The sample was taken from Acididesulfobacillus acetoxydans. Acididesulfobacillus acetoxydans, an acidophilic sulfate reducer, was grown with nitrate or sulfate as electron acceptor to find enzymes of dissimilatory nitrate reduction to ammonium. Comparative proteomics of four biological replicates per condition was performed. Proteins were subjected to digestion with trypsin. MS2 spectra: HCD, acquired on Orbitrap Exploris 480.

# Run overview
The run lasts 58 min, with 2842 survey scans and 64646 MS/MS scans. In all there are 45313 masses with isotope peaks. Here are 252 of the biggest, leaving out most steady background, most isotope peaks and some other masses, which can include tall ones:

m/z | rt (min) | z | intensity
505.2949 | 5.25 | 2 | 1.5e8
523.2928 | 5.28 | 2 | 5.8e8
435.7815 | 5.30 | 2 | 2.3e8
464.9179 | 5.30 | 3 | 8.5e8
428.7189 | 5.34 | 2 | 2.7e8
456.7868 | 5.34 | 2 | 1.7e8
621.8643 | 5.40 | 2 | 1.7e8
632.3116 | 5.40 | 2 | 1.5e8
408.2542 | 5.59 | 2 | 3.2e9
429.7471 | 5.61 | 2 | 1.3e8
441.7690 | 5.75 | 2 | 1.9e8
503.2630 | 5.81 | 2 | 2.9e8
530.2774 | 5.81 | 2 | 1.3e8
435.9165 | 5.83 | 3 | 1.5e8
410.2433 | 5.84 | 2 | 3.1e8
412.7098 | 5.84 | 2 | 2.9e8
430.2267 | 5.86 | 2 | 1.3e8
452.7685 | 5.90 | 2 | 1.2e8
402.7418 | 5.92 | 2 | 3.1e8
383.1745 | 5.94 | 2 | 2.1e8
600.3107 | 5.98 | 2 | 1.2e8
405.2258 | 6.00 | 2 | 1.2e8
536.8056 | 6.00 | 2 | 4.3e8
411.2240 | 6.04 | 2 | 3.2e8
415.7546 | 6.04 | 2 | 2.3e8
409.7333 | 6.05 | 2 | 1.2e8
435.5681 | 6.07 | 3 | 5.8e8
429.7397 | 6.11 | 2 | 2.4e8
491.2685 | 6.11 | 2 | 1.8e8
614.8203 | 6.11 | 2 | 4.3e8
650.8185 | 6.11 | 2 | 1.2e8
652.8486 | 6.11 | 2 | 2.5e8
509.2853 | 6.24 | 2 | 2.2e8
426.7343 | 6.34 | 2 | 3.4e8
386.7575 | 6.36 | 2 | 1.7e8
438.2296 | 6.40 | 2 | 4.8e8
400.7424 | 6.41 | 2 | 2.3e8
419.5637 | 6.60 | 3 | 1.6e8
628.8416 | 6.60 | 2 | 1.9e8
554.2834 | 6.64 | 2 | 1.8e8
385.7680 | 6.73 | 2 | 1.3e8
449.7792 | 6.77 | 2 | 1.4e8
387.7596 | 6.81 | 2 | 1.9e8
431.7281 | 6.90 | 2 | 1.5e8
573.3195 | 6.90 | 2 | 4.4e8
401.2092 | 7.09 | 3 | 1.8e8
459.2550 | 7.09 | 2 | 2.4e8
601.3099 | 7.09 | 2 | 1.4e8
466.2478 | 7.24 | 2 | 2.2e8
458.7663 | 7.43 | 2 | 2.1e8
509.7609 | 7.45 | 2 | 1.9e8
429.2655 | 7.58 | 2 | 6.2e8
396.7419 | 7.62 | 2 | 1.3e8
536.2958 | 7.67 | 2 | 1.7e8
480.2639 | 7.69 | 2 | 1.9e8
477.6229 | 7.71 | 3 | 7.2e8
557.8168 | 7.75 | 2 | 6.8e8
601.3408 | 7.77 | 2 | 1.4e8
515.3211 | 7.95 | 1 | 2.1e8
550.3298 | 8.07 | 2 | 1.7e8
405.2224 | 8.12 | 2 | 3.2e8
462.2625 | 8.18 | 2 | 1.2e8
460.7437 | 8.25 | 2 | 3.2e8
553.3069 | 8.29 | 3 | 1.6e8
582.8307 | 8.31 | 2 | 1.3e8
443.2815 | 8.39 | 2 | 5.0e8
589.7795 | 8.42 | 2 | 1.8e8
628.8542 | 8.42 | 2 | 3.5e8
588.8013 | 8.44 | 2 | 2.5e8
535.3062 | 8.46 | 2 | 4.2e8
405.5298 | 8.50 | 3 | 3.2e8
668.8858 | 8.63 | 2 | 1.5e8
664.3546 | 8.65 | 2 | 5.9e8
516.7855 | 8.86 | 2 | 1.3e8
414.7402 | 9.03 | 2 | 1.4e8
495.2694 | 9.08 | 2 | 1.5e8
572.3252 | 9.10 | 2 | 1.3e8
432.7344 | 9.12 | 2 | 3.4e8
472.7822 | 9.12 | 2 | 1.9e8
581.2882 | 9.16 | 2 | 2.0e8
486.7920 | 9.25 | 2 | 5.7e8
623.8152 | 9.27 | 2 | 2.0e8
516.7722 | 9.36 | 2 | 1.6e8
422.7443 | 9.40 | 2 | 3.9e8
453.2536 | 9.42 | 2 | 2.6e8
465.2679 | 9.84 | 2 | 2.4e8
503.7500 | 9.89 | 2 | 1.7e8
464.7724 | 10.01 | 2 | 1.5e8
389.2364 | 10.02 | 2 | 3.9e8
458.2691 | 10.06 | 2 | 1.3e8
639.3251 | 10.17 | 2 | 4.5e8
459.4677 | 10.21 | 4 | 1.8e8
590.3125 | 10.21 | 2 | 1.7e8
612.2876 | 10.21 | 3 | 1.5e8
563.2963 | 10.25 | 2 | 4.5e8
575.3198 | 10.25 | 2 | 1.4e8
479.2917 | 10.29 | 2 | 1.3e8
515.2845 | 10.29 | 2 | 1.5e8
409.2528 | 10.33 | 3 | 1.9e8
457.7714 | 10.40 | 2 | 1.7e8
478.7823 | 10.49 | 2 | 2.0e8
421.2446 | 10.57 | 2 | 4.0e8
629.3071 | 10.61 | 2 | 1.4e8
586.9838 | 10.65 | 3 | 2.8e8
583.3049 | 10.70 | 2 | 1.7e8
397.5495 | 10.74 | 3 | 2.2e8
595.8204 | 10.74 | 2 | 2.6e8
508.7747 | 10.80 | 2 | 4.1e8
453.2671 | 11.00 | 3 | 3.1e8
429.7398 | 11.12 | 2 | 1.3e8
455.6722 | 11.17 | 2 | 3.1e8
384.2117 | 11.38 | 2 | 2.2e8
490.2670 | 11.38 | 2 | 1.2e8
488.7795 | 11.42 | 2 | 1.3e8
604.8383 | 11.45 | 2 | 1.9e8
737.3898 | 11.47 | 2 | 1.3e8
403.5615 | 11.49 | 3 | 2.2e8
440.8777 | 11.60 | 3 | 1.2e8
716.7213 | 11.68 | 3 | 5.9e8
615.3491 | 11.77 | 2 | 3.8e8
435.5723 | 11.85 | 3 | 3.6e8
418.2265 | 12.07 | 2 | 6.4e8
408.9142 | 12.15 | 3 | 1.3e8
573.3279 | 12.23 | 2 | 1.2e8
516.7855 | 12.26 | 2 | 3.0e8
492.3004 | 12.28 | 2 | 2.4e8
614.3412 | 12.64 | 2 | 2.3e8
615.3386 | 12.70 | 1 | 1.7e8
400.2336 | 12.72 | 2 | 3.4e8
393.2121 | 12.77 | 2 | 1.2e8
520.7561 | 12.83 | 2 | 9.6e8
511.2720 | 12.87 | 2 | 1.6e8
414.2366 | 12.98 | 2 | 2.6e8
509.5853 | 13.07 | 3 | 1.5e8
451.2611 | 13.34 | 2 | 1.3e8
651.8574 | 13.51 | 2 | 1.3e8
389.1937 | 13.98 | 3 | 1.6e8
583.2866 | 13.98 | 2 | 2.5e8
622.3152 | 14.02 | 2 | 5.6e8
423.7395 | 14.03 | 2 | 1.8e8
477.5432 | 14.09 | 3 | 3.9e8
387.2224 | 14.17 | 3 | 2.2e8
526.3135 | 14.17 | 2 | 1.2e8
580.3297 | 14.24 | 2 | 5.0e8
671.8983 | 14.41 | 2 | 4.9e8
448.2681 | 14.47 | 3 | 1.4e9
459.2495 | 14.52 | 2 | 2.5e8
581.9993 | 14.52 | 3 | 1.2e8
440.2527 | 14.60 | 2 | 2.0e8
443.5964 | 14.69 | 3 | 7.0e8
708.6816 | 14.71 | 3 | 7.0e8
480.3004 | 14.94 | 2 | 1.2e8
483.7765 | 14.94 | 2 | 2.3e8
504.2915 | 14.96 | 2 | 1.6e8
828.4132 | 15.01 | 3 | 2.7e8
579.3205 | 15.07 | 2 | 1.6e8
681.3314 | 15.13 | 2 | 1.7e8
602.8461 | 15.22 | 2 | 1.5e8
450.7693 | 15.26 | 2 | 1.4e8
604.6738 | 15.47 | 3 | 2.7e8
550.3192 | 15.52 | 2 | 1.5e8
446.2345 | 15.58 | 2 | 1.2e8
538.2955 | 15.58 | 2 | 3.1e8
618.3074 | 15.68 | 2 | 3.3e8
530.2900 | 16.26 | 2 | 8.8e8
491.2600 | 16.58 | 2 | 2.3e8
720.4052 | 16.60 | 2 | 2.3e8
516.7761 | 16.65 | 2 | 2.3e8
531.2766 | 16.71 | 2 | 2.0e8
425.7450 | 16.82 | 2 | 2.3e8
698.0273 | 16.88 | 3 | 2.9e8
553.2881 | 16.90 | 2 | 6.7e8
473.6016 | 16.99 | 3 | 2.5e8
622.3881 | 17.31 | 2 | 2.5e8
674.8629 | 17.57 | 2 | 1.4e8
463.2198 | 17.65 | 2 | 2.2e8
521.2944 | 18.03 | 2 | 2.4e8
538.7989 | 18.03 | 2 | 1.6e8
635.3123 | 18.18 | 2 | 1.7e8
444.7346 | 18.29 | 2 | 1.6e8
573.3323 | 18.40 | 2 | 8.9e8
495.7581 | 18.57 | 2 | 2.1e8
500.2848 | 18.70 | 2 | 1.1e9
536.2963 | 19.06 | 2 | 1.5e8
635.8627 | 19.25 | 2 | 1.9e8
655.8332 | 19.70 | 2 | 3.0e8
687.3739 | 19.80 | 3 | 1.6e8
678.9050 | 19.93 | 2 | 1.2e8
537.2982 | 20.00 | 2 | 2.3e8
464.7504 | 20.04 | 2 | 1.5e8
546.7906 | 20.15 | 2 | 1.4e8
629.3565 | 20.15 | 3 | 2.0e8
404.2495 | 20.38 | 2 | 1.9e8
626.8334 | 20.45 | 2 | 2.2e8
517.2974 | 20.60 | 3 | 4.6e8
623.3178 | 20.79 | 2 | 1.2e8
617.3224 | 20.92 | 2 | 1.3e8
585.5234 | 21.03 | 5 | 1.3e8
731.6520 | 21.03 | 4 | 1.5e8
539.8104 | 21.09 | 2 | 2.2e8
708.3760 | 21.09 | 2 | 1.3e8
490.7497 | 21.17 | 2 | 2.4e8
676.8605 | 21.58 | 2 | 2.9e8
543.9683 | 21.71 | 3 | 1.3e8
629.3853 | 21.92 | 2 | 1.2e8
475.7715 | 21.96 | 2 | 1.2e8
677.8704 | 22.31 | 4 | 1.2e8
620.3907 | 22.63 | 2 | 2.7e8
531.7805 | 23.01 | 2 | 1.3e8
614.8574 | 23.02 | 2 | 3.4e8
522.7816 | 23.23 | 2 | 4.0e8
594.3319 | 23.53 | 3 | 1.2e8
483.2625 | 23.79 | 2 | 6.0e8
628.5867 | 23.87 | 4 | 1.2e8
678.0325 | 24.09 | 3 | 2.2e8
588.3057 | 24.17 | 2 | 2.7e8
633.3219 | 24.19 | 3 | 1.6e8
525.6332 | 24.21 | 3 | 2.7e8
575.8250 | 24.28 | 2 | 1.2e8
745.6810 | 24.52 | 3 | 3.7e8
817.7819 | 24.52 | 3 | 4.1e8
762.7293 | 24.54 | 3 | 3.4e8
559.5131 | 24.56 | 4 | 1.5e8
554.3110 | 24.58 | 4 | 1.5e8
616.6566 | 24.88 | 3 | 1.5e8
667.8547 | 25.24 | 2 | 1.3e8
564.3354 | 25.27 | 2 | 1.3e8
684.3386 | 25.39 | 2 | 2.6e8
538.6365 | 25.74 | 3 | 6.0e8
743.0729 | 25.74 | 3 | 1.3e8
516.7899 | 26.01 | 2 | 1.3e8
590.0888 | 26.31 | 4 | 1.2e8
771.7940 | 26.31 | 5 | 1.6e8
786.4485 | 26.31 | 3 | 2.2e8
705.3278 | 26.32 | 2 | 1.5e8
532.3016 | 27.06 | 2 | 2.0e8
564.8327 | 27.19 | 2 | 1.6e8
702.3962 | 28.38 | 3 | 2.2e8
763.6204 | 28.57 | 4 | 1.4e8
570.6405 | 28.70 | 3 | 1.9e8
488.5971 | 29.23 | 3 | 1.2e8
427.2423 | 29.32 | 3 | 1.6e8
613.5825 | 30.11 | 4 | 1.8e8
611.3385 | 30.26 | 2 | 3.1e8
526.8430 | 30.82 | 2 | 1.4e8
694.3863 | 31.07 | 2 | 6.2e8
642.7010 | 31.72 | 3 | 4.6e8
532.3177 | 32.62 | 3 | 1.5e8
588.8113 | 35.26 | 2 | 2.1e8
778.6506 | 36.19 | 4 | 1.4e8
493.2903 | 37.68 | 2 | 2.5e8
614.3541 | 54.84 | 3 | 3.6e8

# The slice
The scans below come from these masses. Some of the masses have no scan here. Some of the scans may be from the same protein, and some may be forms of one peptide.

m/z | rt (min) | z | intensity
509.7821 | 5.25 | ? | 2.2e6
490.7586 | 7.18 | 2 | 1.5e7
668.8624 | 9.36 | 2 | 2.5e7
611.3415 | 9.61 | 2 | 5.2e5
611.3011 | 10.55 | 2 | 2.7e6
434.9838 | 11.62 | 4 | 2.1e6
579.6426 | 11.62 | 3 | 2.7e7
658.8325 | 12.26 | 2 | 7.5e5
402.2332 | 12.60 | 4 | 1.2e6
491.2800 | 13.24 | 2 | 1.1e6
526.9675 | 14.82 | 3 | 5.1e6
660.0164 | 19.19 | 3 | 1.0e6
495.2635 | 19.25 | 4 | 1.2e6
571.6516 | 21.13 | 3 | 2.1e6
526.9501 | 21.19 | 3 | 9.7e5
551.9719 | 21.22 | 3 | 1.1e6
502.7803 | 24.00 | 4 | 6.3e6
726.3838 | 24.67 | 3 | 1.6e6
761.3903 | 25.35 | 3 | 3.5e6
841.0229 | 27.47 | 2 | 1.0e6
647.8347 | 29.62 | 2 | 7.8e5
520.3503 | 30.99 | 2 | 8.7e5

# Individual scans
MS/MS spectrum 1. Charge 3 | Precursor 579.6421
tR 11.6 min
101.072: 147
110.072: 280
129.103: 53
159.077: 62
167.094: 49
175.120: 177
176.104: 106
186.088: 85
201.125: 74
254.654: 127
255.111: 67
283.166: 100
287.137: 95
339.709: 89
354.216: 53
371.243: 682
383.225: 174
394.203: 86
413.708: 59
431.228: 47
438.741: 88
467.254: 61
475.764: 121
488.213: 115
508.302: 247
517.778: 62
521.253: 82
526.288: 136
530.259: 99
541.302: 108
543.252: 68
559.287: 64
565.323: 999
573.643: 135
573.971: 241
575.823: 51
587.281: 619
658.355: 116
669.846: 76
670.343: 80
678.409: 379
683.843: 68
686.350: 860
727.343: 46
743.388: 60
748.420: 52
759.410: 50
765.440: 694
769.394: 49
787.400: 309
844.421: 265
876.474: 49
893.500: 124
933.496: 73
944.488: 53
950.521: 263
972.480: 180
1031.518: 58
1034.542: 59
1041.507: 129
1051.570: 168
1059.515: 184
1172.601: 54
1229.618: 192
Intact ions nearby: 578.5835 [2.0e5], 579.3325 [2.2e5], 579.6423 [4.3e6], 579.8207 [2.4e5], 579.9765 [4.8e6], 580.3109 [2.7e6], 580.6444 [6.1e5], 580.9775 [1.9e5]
Candidate: DRDTVVTGQSLGHPVR
P(correct): 99%
Protein: Probable nitronate monooxygenase (DEACI_0862, A0A8S0W9N1)
Explained peaks: y1 +R at 175.12; y3 +PV at 371.24; y4 +H at 508.30; y4^2 at 254.65; y5 +G at 565.32; y5^2 at 283.17; y6 +L at 678.41; y6^2 at 339.71; y7 +S at 765.44; y7^2 at 383.23; y8 +Q at 893.50; y9 +G at 950.52; y9^2 at 475.76; y10 +T at 1051.57; y10^2 at 526.29; y11^2 +V at 575.82; y15^3 at 541.30; b4 at 488.21; b5 +V at 587.28; b6 +V at 686.35; b7 +T at 787.40; b7^2 at 394.20; b8 +G at 844.42; b9 +Q at 972.48; b10 +S at 1059.52; b10^2 at 530.26; b11 +L at 1172.60; b12 +G at 1229.62; b13^2 +H at 683.84; y3-17 at 354.22; y7-17 at 748.42; y8-17 at 876.47; y8-17^2 at 438.74; y9-17 at 933.50; y9-17^2 at 467.25; y10-17 at 1034.54; y10-17^2 at 517.78; b2-17 at 255.11; b7-18 at 769.39; b8-18^2 at 413.71; b10-18 at 1041.51; b10-18^2 at 521.25; a5 at 559.29; a6 at 658.36; a9 at 944.49; a10 at 1031.52; p-18^3 at 573.64; p-17^3 at 573.97; internal TG at 159.08; internal GQ at 186.09; internal TV at 201.13; internal TGQ at 287.14; immonium Q at 101.07; immonium H at 110.07

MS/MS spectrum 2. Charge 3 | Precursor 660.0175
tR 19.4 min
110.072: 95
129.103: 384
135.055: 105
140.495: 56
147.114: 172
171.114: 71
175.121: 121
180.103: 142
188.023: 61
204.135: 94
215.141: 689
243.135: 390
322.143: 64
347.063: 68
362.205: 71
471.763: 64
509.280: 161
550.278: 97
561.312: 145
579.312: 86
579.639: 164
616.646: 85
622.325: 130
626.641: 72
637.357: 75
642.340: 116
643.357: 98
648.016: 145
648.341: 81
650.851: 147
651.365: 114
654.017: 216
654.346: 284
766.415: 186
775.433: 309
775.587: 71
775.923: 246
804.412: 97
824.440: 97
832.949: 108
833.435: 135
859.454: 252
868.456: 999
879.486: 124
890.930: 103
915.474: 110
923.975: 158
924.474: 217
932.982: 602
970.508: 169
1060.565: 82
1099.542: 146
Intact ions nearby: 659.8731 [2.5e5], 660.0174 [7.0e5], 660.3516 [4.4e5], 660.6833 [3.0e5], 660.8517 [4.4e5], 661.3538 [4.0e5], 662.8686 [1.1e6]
Candidate: LEADGRAKEELEKFGTGK
P(correct): 99%
Protein: Probable nitronate monooxygenase (DEACI_0862, A0A8S0W9N1)
Explained peaks: y1 +K at 147.11; y2 +G at 204.14; y4 +GT at 362.21; y5 +F at 509.28; y6 +K at 637.36; y7 +E at 766.42; y8 +L at 879.49; y14^2 at 775.43; y15^2 +D at 832.95; y16^2 +A at 868.46; y16^3 at 579.31; y17^2 +E at 932.98; y17^3 at 622.33; b2 +LE at 243.14; b9 at 970.51; b10 +E at 1099.54; b10^2 at 550.28; y1-18 at 129.10; y16-18^2 at 859.45; y17-18^2 at 923.98; y17-17^2 at 924.47; b8-17 at 824.44; a2 at 215.14; p-18^3 at 654.02; p-17^3 at 654.35

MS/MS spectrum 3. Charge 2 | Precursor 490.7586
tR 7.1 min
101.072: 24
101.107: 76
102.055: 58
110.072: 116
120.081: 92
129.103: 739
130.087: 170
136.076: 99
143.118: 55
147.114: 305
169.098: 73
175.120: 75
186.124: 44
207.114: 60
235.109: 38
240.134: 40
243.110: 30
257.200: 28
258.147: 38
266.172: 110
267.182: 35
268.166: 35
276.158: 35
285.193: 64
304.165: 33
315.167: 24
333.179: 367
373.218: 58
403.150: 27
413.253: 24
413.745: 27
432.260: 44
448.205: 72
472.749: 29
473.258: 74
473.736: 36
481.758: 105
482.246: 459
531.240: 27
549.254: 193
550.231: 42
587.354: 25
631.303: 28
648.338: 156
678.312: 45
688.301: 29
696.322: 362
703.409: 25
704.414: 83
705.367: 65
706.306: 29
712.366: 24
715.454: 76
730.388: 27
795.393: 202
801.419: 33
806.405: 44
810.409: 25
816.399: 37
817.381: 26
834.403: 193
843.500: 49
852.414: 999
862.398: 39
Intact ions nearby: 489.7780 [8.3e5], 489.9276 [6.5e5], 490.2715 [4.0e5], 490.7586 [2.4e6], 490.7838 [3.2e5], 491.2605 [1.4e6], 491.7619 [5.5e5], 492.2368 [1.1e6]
Candidate: KGVFTDGEK
P(correct): 99%
Protein: CRISPR system Cmr subunit Cmr4 (DEACI_0430, A0A8S0VYA5)
Explained peaks: y1 +K at 147.11; y2 +E at 276.16; y3 +G at 333.18; y4 +D at 448.21; y5 +T at 549.25; y6 +F at 696.32; y7 +V at 795.39; y8 +G at 852.41; b2 +KG at 186.12; b3 +V at 285.19; b4 +F at 432.26; b6 +TD at 648.34; b8 +GE at 834.40; y1-18 at 129.10; y1-17 at 130.09; y2-18 at 258.15; y3-18 at 315.17; y5-18 at 531.24; y6-18 at 678.31; b2-17 at 169.10; b3-18 at 267.18; b3-17 at 268.17; b8-18 at 816.40; b8-17 at 817.38; a1 at 101.11; a3 at 257.20; a8 at 806.41; p-18^2 at 481.76; p-17^2 at 482.25; internal GVF at 304.17; internal TDGE at 403.15; immonium E at 102.06; immonium F at 120.08

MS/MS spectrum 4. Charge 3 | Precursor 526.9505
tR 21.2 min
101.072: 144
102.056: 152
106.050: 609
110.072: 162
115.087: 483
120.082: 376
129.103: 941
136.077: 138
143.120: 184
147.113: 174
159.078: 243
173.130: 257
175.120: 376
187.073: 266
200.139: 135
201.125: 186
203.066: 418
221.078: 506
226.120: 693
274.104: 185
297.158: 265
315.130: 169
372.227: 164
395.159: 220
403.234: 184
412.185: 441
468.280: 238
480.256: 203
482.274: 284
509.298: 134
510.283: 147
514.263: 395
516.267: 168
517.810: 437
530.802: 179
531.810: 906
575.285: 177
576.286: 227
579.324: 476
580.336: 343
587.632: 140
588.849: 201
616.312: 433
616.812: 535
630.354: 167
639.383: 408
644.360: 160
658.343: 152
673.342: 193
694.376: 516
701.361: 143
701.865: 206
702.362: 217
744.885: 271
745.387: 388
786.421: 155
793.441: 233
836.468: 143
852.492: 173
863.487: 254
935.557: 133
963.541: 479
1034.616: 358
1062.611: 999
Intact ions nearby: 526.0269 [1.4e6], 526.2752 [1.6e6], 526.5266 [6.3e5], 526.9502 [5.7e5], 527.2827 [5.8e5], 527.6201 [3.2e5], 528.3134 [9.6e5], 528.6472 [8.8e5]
Candidate: AKFIREAFVPQADS
P(correct): 99%
Protein: Protein-arginine kinase (mcsB, A0A8S0WEE4)
Explained peaks: y1 +S at 106.05; y2 +D at 221.08; y11^2 at 616.81; b2 +AK at 200.14; b8 at 963.54; b8^2 at 482.27; b9 +V at 1062.61; b9^2 at 531.81; b10^2 +P at 580.34; b11^2 +Q at 644.36; y2-18 at 203.07; y3-18 at 274.10; y13-18^2 at 745.39; a9 at 1034.62; internal PQA at 297.16; internal QAD at 315.13; internal PQAD at 412.19; immonium Q at 101.07; immonium E at 102.06; immonium F at 120.08

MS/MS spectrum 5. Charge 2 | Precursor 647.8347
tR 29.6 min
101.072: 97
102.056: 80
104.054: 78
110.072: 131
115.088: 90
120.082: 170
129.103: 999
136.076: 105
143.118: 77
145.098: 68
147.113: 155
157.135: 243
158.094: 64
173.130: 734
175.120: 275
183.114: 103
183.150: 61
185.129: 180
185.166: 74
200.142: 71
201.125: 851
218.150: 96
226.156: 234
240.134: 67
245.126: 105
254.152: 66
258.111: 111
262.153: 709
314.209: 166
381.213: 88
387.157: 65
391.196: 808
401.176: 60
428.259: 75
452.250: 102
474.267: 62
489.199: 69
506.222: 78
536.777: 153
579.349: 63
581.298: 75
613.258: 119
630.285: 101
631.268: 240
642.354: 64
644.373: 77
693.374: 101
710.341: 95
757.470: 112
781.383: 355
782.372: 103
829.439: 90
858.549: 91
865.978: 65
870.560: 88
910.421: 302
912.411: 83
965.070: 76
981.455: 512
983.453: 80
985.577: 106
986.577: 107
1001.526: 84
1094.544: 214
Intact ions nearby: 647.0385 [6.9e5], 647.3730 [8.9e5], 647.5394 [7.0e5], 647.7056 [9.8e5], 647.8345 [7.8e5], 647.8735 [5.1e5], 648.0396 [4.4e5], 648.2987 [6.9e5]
Candidate: SLLAEAEEAYAK
P(correct): 99%
Protein: Probable nitronate monooxygenase (DEACI_0862, A0A8S0W9N1)
Explained peaks: y1 +K at 147.11; y2 +A at 218.15; y3 +Y at 381.21; y4 +A at 452.25; y5 +E at 581.30; y6 +E at 710.34; y7 +A at 781.38; y7^2 at 391.20; y8 +E at 910.42; y9 +A at 981.46; y10 +L at 1094.54; b2 +SL at 201.13; b3 +L at 314.21; y1-18 at 129.10; y2-18 at 200.14; b2-18 at 183.11; a2 at 173.13; internal LA-28 at 157.14; internal LA at 185.13; immonium E at 102.06; immonium Y at 136.08

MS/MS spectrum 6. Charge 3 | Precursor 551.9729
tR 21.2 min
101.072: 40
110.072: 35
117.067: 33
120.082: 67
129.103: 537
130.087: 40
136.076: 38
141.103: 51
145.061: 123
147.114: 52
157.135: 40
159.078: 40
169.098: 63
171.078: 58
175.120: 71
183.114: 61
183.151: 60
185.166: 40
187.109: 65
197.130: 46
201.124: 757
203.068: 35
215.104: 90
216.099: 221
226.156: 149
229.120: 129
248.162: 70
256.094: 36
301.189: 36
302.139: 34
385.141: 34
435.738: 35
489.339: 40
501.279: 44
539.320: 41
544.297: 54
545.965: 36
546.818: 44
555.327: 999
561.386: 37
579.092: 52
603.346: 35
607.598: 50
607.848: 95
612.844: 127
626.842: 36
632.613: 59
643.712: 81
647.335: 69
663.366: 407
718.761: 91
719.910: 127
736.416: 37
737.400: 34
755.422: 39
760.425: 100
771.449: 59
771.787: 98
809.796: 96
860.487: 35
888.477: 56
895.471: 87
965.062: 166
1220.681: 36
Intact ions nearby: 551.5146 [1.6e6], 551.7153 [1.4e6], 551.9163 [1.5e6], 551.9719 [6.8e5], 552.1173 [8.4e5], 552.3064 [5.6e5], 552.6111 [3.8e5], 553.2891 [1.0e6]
Candidate: SGALTDPAAETVRIPR
P(correct): 90%
Protein: Methyltransferase (DEACI_1356, A0A8S0W2U9)
Explained peaks: y1 +R at 175.12; y10^2 at 555.33; y11^2 +D at 612.84; y12^2 +T at 663.37; y13^2 +L at 719.91; y14^2 +A at 755.42; b2 +SG at 145.06; b3 +A at 216.10; y10-17^2 at 546.82; a2 at 117.07; p-18^3 at 545.97

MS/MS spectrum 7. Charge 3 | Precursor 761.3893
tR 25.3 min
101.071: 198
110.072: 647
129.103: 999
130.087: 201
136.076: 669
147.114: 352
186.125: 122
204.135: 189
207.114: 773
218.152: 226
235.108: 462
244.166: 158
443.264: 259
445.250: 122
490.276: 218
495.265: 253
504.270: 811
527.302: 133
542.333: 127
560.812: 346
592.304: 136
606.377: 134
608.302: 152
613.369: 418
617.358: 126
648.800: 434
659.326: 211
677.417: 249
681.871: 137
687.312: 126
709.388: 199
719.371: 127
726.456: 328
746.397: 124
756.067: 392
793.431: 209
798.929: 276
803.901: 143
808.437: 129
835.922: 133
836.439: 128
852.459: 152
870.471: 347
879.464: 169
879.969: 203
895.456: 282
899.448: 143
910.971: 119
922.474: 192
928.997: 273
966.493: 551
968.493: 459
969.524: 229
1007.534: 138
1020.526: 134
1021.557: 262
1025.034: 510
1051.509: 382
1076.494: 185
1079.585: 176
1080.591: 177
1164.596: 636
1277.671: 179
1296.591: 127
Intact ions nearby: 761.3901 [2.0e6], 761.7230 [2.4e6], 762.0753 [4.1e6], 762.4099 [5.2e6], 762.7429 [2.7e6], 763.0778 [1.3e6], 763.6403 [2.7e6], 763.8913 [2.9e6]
Candidate: AYLDSHPYQKIAADSLQYAK
P(correct): 90%
Protein: Bacterial extracellular solute-binding protein (DEACI_4041, A0A8S0W5J7)
Explained peaks: y1 +K at 147.11; y2 +A at 218.15; y6 at 709.39; y8 +AD at 895.46; y9 +A at 966.49; y10 +I at 1079.59; b2 +AY at 235.11; b6 at 687.31; y1-18 at 129.10; y1-17 at 130.09; a2 at 207.11; immonium Q at 101.07; immonium H at 110.07; immonium Y at 136.08; y10 isotope at 1080.59
Apparently also in the isolation window: GGQGKVEITHILEEGKGEFAGK (3+), giving y2 at 204.14; y6 at 608.30; b9 at 870.47; b10 at 1007.53; y10 at 1051.51; y11 at 1164.60; y12 at 1277.67

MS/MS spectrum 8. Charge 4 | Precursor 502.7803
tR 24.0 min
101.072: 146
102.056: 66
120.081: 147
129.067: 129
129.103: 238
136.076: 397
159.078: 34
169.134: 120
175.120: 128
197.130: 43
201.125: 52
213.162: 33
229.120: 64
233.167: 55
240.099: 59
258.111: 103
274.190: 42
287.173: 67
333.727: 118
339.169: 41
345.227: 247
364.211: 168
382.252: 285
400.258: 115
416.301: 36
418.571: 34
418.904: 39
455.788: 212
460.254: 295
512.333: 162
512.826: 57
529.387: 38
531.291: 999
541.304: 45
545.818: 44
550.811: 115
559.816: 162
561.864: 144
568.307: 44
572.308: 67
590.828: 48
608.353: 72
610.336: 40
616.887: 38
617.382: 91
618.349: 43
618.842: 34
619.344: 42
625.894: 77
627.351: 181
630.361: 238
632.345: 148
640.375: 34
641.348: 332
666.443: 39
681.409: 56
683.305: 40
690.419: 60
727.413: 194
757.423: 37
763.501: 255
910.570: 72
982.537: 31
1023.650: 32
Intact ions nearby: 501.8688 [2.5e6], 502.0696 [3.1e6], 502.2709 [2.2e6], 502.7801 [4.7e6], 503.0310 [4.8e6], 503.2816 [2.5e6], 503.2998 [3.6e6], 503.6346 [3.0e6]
Candidate: TGKIGDGKIFTYPVADAVR
P(correct): 99%
Protein: Nitrogen regulatory protein P-II (DEACI_2355, A0A8S0W3H4)
Explained peaks: y1 +R at 175.12; y2 +V at 274.19; y3 +A at 345.23; y4 +D at 460.25; y5 +A at 531.29; y6 +V at 630.36; y7 +P at 727.41; y7^2 at 364.21; b2 +TG at 159.08; b3 +K at 287.17; b4 +I at 400.26; b6 +GD at 572.31; b8 +GK at 757.42; b11^2 +IFT at 559.82; b12^2 +Y at 641.35; b11-18^2 at 550.81; b12-18^2 at 632.35; internal PV-28 at 169.13; internal PV at 197.13; immonium F at 120.08; immonium Y at 136.08
Apparently also in the isolation window: GAEQVLFPHLIKR (3+), giving b2 at 129.07; b3 at 258.11; y3 at 416.30; y4 at 529.39; y5 at 666.44; y6 at 763.50; y7 at 910.57; y8 at 1023.65

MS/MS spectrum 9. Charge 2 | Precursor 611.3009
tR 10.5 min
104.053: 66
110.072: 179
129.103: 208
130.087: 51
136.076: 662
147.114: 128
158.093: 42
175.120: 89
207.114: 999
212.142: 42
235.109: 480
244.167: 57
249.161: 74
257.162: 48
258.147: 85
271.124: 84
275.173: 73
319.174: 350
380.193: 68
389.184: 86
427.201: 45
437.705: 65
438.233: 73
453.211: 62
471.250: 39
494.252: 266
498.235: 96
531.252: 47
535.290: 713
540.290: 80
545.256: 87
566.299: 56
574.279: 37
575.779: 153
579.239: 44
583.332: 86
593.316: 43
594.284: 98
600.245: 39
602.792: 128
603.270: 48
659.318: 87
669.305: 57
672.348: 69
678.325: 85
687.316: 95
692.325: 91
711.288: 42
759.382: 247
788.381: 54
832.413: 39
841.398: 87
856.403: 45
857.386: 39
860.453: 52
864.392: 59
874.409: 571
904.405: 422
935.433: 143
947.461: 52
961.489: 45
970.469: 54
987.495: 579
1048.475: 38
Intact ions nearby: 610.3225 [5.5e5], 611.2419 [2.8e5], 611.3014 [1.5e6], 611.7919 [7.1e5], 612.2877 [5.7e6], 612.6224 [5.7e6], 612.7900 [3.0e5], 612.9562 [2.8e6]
Compared with scan 7, the neutral mass is about 1060.56 Da lighter. Recurring here: scan 7's b2, b6 and y1.
Candidate: AYLDSHPYQK
P(correct): 99%
Protein: Bacterial extracellular solute-binding protein (DEACI_4041, A0A8S0W5J7)
Explained peaks: y1 +K at 147.11; y2 +Q at 275.17; y3 +Y at 438.23; y4 +P at 535.29; y5 +H at 672.35; y6 +S at 759.38; y6^2 at 380.19; y7 +D at 874.41; y7^2 at 437.71; y8 +L at 987.50; y8^2 at 494.25; y9^2 +Y at 575.78; b2 +AY at 235.11; b6 at 687.32; y1-18 at 129.10; y1-17 at 130.09; y2-18 at 257.16; y2-17 at 258.15; y7-18 at 856.40; y7-17 at 857.39; y8-17 at 970.47; b6-18 at 669.31; a2 at 207.11; a6 at 659.32; p-17^2 at 602.79; internal PYQ at 389.18; internal LDSH at 453.21; immonium H at 110.07; immonium Y at 136.08
Apparently also in the isolation window: MRAGEFPDGSR (2+), giving y1 at 175.12; y3 at 319.17; y5 at 531.25; b5 at 545.26; y6 at 678.33; b6 at 692.33; y8 at 864.39; b8 at 904.41

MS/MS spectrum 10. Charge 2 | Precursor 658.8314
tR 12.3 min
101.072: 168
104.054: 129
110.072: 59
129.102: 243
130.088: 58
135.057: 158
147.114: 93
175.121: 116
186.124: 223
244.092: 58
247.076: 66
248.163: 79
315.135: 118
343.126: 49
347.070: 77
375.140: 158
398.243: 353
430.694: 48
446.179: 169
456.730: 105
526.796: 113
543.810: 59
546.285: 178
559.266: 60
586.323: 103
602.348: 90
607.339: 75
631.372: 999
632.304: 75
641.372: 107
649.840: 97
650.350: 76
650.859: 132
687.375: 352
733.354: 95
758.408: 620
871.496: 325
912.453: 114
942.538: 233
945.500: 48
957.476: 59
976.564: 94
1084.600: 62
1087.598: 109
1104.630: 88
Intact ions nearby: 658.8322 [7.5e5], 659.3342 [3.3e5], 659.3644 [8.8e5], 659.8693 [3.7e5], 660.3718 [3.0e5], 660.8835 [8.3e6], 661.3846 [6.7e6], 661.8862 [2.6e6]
Candidate: MDQALATSTPGPK
P(correct): 99%
Protein: Chromate transporter, chromate ion transporter (DEACI_0592, A0A8S0WYH8)
Explained peaks: y1 +K at 147.11; y4 +PGP at 398.24; y6 +ST at 586.32; y7 +T at 687.38; y8 +A at 758.41; y9 +L at 871.50; y10 +A at 942.54; b2 +MD at 247.08; b3 +Q at 375.14; b4 +A at 446.18; b5 +L at 559.27; y1-18 at 129.10; y1-17 at 130.09; y11-18^2 at 526.80; p-18^2 at 649.84; internal DQA at 315.14; immonium Q at 101.07; immonium M at 104.05

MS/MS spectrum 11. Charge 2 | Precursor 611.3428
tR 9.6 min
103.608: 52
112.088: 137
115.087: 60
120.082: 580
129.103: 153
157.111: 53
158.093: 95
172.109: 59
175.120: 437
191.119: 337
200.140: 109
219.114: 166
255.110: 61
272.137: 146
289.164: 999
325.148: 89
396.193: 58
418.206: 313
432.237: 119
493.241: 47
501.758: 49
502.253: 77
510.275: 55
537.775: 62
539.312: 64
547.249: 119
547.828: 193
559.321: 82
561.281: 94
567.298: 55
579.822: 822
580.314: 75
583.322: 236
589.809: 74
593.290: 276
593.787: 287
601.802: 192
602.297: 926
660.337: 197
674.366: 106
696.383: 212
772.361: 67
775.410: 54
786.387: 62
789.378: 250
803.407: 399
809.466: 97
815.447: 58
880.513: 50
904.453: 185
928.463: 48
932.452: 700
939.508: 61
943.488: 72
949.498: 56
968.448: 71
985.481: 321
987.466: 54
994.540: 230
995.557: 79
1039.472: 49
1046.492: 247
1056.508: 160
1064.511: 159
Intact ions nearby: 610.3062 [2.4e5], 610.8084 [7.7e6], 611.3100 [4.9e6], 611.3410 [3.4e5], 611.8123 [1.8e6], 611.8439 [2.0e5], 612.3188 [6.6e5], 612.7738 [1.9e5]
Candidate: QVNAIHEGVVR
P(correct): 90%
Protein: Methyltransferase (DEACI_1356, A0A8S0W2U9)
Explained peaks: y1 +R at 175.12; y5 at 559.32; y6 +H at 696.38; y7 +I at 809.47; y8 +A at 880.51; y9 +N at 994.54; y1-17 at 158.09; y8-17^2 at 432.24; b3-17 at 325.15; b4-17 at 396.19; a2 at 200.14; immonium R-17 at 112.09

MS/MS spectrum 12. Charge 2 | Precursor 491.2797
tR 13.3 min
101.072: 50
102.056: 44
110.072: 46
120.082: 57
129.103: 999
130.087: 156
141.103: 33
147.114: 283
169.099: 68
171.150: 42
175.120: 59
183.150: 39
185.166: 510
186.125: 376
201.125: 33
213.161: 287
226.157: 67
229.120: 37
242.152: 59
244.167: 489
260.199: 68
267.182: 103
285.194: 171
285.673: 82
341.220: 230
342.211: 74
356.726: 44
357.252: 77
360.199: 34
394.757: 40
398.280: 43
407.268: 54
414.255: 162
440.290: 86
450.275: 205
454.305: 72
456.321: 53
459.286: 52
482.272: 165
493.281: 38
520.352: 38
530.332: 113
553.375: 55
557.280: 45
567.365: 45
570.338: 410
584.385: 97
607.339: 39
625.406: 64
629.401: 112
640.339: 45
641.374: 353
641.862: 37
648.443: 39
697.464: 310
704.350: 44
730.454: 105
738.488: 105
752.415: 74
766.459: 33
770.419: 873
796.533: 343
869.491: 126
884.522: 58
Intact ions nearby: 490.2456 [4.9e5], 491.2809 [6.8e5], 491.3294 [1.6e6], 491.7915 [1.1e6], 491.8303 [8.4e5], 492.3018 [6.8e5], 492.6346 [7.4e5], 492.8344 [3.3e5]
Candidate: EGM(+15.99)KLFLK
P(correct): 85%
Alternative assignments: something else, 15%
Explained peaks: y1 +K at 147.11; y2 +L at 260.20; y3 +F at 407.27; y4 +L at 520.35; y5 +K at 648.44; y1-18 at 129.10; y1-17 at 130.09; b5-18 at 557.28; b6-18 at 704.35; a1 at 102.06; p-18^2 at 482.27; immonium F at 120.08
Apparently also in the isolation window: GKVLQVLPK (2+), giving b2 at 186.13; y2 at 244.17; b3 at 285.19; y3 at 357.25; b4 at 398.28; y4 at 456.32; b6 at 625.41; y6 at 697.46; b7 at 738.49; y7 at 796.53

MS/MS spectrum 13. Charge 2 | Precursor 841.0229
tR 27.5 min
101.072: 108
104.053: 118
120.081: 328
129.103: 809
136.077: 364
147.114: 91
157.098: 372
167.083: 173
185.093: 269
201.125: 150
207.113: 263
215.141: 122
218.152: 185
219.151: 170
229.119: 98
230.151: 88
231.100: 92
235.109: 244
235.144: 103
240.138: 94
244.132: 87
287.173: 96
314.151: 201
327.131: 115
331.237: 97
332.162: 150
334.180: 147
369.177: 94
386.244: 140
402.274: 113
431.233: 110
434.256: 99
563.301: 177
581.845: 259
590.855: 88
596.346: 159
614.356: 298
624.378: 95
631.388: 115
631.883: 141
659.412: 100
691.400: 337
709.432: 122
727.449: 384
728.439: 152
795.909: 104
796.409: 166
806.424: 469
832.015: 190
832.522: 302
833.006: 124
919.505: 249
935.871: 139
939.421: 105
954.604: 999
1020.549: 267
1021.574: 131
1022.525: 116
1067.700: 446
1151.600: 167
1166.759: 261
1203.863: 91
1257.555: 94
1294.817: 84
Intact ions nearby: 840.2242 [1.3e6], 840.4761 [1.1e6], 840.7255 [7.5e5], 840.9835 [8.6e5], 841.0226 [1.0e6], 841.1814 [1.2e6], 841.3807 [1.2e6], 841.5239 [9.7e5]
Candidate: EVGTKVIPVVASVALAK
P(correct): 99%
Protein: Probable nitronate monooxygenase (DEACI_0862, A0A8S0W9N1)
Explained peaks: y1 +K at 147.11; y2 +A at 218.15; y3 +L at 331.24; y4 +A at 402.27; y7 +ASV at 659.41; y10 +PVV at 954.60; y11 +I at 1067.70; y12 +V at 1166.76; b2 +EV at 229.12; b6 at 614.36; b7 +I at 727.45; b12^2 at 590.86; y1-18 at 129.10; b4-18 at 369.18; b6-18 at 596.35; b7-18 at 709.43; b12-18^2 at 581.85; b13-18^2 at 631.39; b13-17^2 at 631.88; a2 at 201.13; p-18^2 at 832.02; internal GTK at 287.17; internal VGTK at 386.24; p-18^2 isotope at 832.52

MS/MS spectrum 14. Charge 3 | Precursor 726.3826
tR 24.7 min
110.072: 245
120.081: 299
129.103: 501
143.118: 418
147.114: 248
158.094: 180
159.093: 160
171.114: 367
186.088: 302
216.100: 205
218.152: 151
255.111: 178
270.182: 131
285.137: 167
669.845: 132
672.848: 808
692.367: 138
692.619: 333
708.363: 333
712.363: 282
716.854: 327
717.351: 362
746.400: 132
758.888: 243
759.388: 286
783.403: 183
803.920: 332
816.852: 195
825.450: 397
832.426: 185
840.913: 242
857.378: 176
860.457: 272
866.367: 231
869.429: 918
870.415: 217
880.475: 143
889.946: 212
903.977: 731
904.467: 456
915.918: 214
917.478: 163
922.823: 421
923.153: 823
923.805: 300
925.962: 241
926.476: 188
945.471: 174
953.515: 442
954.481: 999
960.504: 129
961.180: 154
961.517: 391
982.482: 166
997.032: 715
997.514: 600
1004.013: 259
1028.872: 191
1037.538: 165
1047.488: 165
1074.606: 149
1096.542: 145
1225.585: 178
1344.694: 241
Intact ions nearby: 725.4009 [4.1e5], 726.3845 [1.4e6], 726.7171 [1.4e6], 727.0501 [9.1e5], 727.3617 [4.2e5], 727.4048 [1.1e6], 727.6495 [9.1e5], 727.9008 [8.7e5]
Candidate: GLVGLGDNLLEVKD(-18.01)HGEQSSK
P(correct): 25%
Alternative assignments: GLVGLGDNLLEVKDHGEQSS(-18.01)K, 20%; GLVGLGDNLLEVKDHGEQS(-18.01)SK, 20%; GLVGLGDNLLEVKDHGE(-18.01)QSSK, 15%; something else, 20%
Same sequence; the site is what is uncertain.
Protein: CRISPR system Cmr subunit Cmr4 (DEACI_0430, A0A8S0VYA5)
Explained peaks, assuming the first: y1 +K at 147.11; y10 at 1096.54; y11 +E at 1225.59; y12^2 +L at 669.85; y14^2 +NL at 783.40; y15^2 +D at 840.91; y16^2 +G at 869.43; y17^2 +L at 925.96; y18^2 +G at 954.48; y19^2 +V at 1004.01; b2 +GL at 171.11; b3 +V at 270.18; y1-18 at 129.10; y18-18^2 at 945.47; b8-18 at 708.36; a2 at 143.12; immonium H at 110.07

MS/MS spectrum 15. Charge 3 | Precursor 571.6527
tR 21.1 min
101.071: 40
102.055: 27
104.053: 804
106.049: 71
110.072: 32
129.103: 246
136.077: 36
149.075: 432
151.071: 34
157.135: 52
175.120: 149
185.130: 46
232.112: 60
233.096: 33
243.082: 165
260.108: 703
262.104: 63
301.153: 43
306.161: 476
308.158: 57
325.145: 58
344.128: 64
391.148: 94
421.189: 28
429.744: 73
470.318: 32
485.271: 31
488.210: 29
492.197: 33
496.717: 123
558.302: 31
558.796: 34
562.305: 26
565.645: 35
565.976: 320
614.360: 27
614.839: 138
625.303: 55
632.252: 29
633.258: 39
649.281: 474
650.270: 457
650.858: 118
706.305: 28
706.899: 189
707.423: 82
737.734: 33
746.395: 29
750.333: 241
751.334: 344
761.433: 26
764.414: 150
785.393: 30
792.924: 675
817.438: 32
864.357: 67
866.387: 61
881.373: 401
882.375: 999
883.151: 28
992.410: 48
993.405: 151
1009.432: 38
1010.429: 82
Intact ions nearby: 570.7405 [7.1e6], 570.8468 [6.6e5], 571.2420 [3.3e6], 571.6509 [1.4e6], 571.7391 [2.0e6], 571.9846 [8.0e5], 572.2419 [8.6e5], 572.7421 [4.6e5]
Candidate: KGDLALQEGLERVER
P(correct): 99%
Protein: Acyl-CoA dehydrogenase member 9, mitochondrial (DEACI_1775, A0A8S0WFK1)
Explained peaks: y1 +R at 175.12; y7^2 at 429.74; y9^2 +QE at 558.30; y10^2 +L at 614.84; y12^2 +LA at 706.90; y13^2 +D at 764.41; y14^2 +G at 792.92; b3 +KGD at 301.15; b5 +LA at 485.27; p-18^3 at 565.65; p-17^3 at 565.98; immonium Q at 101.07; immonium E at 102.06
Apparently also in the isolation window: MQMTPMDMR (2+), giving b2 at 260.11; y2 at 306.16; b3 at 391.15; y3 at 421.19; b4 at 492.20; y5 at 649.28; y6 at 750.33; y7 at 881.37; y8 at 1009.43

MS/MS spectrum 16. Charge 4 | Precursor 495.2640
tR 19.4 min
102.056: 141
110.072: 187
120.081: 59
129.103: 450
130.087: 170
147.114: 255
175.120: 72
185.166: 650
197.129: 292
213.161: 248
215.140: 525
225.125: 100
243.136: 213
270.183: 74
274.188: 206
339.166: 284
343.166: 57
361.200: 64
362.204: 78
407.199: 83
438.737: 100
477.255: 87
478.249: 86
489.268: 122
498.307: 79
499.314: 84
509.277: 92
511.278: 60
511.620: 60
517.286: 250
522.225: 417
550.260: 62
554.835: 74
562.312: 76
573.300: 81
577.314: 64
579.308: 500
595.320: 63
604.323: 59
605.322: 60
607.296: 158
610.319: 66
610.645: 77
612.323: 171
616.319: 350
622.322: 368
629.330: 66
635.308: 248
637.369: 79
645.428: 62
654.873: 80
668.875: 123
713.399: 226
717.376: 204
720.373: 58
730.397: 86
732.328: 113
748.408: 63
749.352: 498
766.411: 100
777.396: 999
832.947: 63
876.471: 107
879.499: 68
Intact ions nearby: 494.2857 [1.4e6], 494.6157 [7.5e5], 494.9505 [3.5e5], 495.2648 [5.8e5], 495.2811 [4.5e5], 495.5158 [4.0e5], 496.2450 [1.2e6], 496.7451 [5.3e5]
Same neutral mass as scan 2, in a different charge state and at about the same time. Recurring here: that scan's y4, y5, y6, y7, y8, y15^2, y16^3 and y17^3.
Candidate: LEADGRAKEELEKFGTGK
P(correct): 99%
Protein: Probable nitronate monooxygenase (DEACI_0862, A0A8S0W9N1)
Explained peaks: y1 +K at 147.11; y4 +GTG at 362.20; y5 +F at 509.28; y6 +K at 637.37; y7 +E at 766.41; y8 +L at 879.50; y14^3 at 517.29; y15^2 +D at 832.95; y16^3 +A at 579.31; y17^3 +E at 622.32; b2 +LE at 243.14; y1-18 at 129.10; y1-17 at 130.09; y7-18 at 748.41; b2-18 at 225.13; a2 at 215.14; immonium E at 102.06; immonium F at 120.08
Apparently also in the isolation window: LVGLEM(+15.99)VGR (2+), giving y1 at 175.12; b2 at 213.16; b3 at 270.18; y4 at 478.25; y6 at 720.37; y7 at 777.40; y8 at 876.47

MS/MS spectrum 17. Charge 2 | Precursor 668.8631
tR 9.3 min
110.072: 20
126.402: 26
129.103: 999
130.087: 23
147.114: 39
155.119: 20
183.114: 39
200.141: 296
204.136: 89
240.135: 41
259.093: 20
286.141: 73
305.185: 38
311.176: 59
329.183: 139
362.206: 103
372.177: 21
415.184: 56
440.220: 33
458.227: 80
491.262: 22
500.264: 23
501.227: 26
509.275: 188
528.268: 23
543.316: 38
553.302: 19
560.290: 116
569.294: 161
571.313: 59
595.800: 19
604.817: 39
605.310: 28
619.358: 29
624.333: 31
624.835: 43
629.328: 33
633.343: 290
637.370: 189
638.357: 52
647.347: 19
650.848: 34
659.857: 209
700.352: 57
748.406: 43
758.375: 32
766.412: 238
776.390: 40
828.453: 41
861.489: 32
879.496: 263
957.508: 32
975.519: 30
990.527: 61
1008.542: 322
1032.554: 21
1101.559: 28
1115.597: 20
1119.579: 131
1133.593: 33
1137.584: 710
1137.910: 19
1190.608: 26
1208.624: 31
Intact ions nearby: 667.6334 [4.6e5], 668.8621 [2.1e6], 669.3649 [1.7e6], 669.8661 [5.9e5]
Compared with scan 16, this peptide measures about 641.32 Da lighter. The peaks in common include scan 16's y1, y4, y5, y6, y7 and y8.
Candidate: AKEELEKFGTGK
P(correct): 99%
Protein: Probable nitronate monooxygenase (DEACI_0862, A0A8S0W9N1)
Explained peaks: y1 +K at 147.11; y2 +G at 204.14; y3 +T at 305.19; y4 +G at 362.21; y5 +F at 509.28; y6 +K at 637.37; y7 +E at 766.41; y8 +L at 879.50; y9 +E at 1008.54; y10 +E at 1137.58; y10^2 at 569.29; y11^2 +K at 633.34; b2 +AK at 200.14; b3 +E at 329.18; b4 +E at 458.23; b5 +L at 571.31; b6 +E at 700.35; b7 +K at 828.45; b8 +F at 975.52; b9 +G at 1032.55; b10 +T at 1133.59; b11 +G at 1190.61; y1-18 at 129.10; y1-17 at 130.09; y5-18 at 491.26; y6-18 at 619.36; y7-18 at 748.41; y8-18 at 861.49; y9-18 at 990.53; y10-18 at 1119.58; y10-18^2 at 560.29; y11-18^2 at 624.33; y11-17^2 at 624.84; b2-17 at 183.11; b3-18 at 311.18; b4-18 at 440.22; b5-18 at 553.30; b8-18 at 957.51; a5 at 543.32; p-18^2 at 659.86; internal EE at 259.09; internal EEL at 372.18

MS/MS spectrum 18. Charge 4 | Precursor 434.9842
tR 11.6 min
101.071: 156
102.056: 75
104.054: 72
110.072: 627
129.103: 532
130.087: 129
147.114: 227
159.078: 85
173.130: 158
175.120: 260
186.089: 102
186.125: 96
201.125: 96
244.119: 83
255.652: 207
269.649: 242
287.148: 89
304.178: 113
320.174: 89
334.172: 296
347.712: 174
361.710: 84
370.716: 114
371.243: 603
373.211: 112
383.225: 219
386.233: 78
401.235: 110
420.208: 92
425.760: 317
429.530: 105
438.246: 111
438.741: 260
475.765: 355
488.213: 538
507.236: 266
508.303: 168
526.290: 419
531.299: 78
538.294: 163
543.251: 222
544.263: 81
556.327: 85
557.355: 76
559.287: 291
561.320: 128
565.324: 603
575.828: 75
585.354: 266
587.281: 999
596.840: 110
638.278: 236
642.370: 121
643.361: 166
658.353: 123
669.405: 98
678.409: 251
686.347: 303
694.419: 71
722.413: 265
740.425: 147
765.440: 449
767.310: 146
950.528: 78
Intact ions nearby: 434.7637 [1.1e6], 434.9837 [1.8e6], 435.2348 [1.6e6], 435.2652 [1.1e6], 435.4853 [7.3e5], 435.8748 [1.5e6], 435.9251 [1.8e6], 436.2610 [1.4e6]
Same neutral mass as scan 1, at another charge and at about the same time. Shared peaks include that scan's y5, y6, y7, y7^2, y9, y9^2, y10^2 and y11^2.
Candidate: DRDTVVTGQSLGHPVR
P(correct): 99%
Protein: Probable nitronate monooxygenase (DEACI_0862, A0A8S0W9N1)
Explained peaks: y1 +R at 175.12; y3 +PV at 371.24; y3^2 at 186.13; y4 +H at 508.30; y5 +G at 565.32; y6 +L at 678.41; y7 +S at 765.44; y7^2 at 383.23; y9 +GQ at 950.53; y9^2 at 475.77; y10^2 +T at 526.29; y11^2 +V at 575.83; b4 at 488.21; b5 +V at 587.28; b6 +V at 686.35; y8-18^2 at 438.25; y8-17^2 at 438.74; a5 at 559.29; a6 at 658.35; internal TG at 159.08; internal TV-28 at 173.13; internal GQ at 186.09; internal TV at 201.13; immonium Q at 101.07; immonium H at 110.07
Apparently also in the isolation window: RFPHEMSGGMR (3+), giving b2 at 304.18; b3 at 401.24; y4 at 420.21; y5 at 507.24; b4 at 538.29; y6 at 638.28

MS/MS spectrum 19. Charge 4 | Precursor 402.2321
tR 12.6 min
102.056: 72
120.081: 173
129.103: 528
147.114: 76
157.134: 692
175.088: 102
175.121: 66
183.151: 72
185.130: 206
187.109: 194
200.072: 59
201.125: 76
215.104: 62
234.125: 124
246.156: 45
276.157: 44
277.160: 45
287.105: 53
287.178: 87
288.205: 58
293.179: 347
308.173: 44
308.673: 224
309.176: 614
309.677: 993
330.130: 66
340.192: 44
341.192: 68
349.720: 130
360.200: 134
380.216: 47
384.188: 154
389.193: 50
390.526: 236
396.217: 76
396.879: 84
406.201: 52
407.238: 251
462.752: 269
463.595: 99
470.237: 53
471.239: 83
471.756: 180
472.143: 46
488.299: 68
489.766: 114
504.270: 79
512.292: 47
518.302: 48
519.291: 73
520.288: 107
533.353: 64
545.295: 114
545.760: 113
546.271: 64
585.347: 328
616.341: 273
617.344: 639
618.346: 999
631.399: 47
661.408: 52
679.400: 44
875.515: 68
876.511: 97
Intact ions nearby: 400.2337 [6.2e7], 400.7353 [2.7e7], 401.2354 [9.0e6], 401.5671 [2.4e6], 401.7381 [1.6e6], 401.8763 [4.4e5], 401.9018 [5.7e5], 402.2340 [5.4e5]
Candidate: AKEELEKFGTGKLR
P(correct): 90%
Protein: Probable nitronate monooxygenase (DEACI_0862, A0A8S0W9N1)
Explained peaks: y1 +R at 175.12; y2 +L at 288.21; y6 at 631.40; y9^2 +EKF at 518.30; y13^3 at 512.29; immonium E at 102.06; immonium F at 120.08

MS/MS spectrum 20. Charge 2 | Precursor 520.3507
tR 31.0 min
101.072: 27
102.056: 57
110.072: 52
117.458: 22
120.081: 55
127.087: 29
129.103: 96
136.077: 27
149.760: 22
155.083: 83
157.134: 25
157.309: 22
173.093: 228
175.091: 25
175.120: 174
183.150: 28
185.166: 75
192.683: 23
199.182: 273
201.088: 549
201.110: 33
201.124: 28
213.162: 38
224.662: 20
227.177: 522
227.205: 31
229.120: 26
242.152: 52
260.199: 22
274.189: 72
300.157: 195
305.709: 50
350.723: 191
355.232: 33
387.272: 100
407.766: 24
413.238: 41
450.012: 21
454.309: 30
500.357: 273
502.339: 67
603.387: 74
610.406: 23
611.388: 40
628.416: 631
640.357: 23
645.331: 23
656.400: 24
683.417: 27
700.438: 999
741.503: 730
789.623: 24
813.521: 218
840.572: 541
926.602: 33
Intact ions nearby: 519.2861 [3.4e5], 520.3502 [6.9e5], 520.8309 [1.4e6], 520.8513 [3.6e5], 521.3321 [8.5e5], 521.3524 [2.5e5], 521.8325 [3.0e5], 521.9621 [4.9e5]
Candidate: ILIPTTLIR
P(correct): 95%
Protein: Acyl-CoA dehydrogenase member 9, mitochondrial (DEACI_1775, A0A8S0WFK1)
Explained peaks: y1 +R at 175.12; y4 +TLI at 502.34; y5 +T at 603.39; y6 +P at 700.44; y6^2 at 350.72; y7 +I at 813.52; y8 +L at 926.60; b2 +IL at 227.18; y6-17 at 683.42; a2 at 199.18
Apparently also in the isolation window: AEVLQILVR (2+), giving b2 at 201.09; y2 at 274.19; b3 at 300.16; y3 at 387.27; b4 at 413.24; y4 at 500.36; y5 at 628.42; y6 at 741.50; y7 at 840.57

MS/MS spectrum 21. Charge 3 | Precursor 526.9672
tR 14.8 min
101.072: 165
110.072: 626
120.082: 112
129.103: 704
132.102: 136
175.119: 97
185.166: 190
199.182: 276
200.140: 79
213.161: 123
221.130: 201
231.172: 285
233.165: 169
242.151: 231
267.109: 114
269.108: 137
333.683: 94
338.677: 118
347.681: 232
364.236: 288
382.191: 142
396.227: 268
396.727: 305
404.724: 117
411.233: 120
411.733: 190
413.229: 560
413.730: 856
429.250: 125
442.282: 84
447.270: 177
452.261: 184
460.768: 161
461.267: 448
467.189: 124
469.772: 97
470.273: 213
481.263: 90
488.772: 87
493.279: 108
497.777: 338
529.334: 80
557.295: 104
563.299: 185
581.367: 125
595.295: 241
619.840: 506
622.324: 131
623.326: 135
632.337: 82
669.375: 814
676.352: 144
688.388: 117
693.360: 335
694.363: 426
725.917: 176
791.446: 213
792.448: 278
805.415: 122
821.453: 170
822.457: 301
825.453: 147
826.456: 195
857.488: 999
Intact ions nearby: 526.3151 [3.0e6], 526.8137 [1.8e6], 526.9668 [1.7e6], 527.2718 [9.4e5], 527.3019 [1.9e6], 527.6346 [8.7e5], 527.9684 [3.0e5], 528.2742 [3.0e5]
Candidate: GAIVLMHPKENTLR
P(correct): 99%
Protein: Glycoside hydrolase/deacetylase, beta/alpha-barrel (DEACI_0966, A0A8S0X0E3)
Explained peaks: y1 +R at 175.12; y5 at 632.34; y7 +PK at 857.49; y7^2 at 429.25; y8^2 +H at 497.78; y9^2 +M at 563.30; y10^2 +L at 619.84; y11^2 +V at 669.38; y12^2 +I at 725.92; b3 +GAI at 242.15; y8-18^2 at 488.77; a2 at 101.07; internal LMH at 382.19; internal VLMH at 481.26; immonium H at 110.07
Apparently also in the isolation window: LLHEEAKVL (2+), giving y1 at 132.10; y2 at 231.17; b3 at 364.24; b4 at 493.28; b5 at 622.32; y6 at 688.39; b6 at 693.36; b7 at 821.45; y7 at 825.45

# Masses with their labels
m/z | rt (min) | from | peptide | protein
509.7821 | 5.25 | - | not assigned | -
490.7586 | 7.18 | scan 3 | KGVFTDGEK | CRISPR system Cmr subunit Cmr4 (A0A8S0VYA5)
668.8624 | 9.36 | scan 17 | AKEELEKFGTGK | Probable nitronate monooxygenase (A0A8S0W9N1)
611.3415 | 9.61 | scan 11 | QVNAIHEGVVR | Methyltransferase (A0A8S0W2U9)
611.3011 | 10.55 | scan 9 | AYLDSHPYQK | Bacterial extracellular solute-binding protein (A0A8S0W5J7)
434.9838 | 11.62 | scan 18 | DRDTVVTGQSLGHPVR | Probable nitronate monooxygenase (A0A8S0W9N1)
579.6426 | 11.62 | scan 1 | DRDTVVTGQSLGHPVR | Probable nitronate monooxygenase (A0A8S0W9N1)
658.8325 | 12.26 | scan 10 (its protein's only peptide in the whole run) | MDQALATSTPGPK | Chromate transporter, chromate ion transporter (A0A8S0WYH8) (rests on one peptide)
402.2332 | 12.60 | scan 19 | AKEELEKFGTGKLR | Probable nitronate monooxygenase (A0A8S0W9N1)
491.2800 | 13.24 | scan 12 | EGM(+15.99)KLFLK | -
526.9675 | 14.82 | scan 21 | GAIVLMHPKENTLR | Glycoside hydrolase/deacetylase, beta/alpha-barrel (A0A8S0X0E3)
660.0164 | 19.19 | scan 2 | LEADGRAKEELEKFGTGK | Probable nitronate monooxygenase (A0A8S0W9N1)
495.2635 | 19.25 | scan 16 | LEADGRAKEELEKFGTGK | Probable nitronate monooxygenase (A0A8S0W9N1)
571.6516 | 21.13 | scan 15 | KGDLALQEGLERVER | Acyl-CoA dehydrogenase member 9, mitochondrial (A0A8S0WFK1)
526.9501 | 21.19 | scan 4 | AKFIREAFVPQADS | mcsB
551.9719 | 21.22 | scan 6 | SGALTDPAAETVRIPR | Methyltransferase (A0A8S0W2U9)
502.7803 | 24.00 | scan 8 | TGKIGDGKIFTYPVADAVR | Nitrogen regulatory protein P-II (A0A8S0W3H4)
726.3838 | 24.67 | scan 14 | GLVGLGDNLLEVKD(-18.01)HGEQSSK (site uncertain) | CRISPR system Cmr subunit Cmr4 (A0A8S0VYA5)
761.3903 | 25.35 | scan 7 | AYLDSHPYQKIAADSLQYAK | Bacterial extracellular solute-binding protein (A0A8S0W5J7)
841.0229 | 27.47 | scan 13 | EVGTKVIPVVASVALAK | Probable nitronate monooxygenase (A0A8S0W9N1)
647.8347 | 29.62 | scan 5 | SLLAEAEEAYAK | Probable nitronate monooxygenase (A0A8S0W9N1)
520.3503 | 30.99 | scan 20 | ILIPTTLIR | Acyl-CoA dehydrogenase member 9, mitochondrial (A0A8S0WFK1)

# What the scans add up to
- Scans 1, 2, 5, 13, 16, 17, 18 and 19: 6 peptides of Probable nitronate monooxygenase (DEACI_0862, A0A8S0W9N1). These scans cover residues 117-133, 224-239, 252-271 and 305-316 of its 323 residues.
- Scans 3 and 14: 2 peptides of CRISPR system Cmr subunit Cmr4 (DEACI_0430, A0A8S0VYA5). These scans cover residues 266-274 and 299-319 of its 319 residues.
- Scans 6 and 11: 2 peptides of Methyltransferase (DEACI_1356, A0A8S0W2U9). These scans cover residues 21-31 and 52-67 of its 487 residues.
- Scans 7 and 9: 2 peptides of Bacterial extracellular solute-binding protein (DEACI_4041, A0A8S0W5J7). These scans cover residues 371-390 of its 438 residues.
- Scans 15 and 20: 2 peptides of Acyl-CoA dehydrogenase member 9, mitochondrial (DEACI_1775, A0A8S0WFK1). These scans cover residues 411-419 and 423-437 of its 589 residues.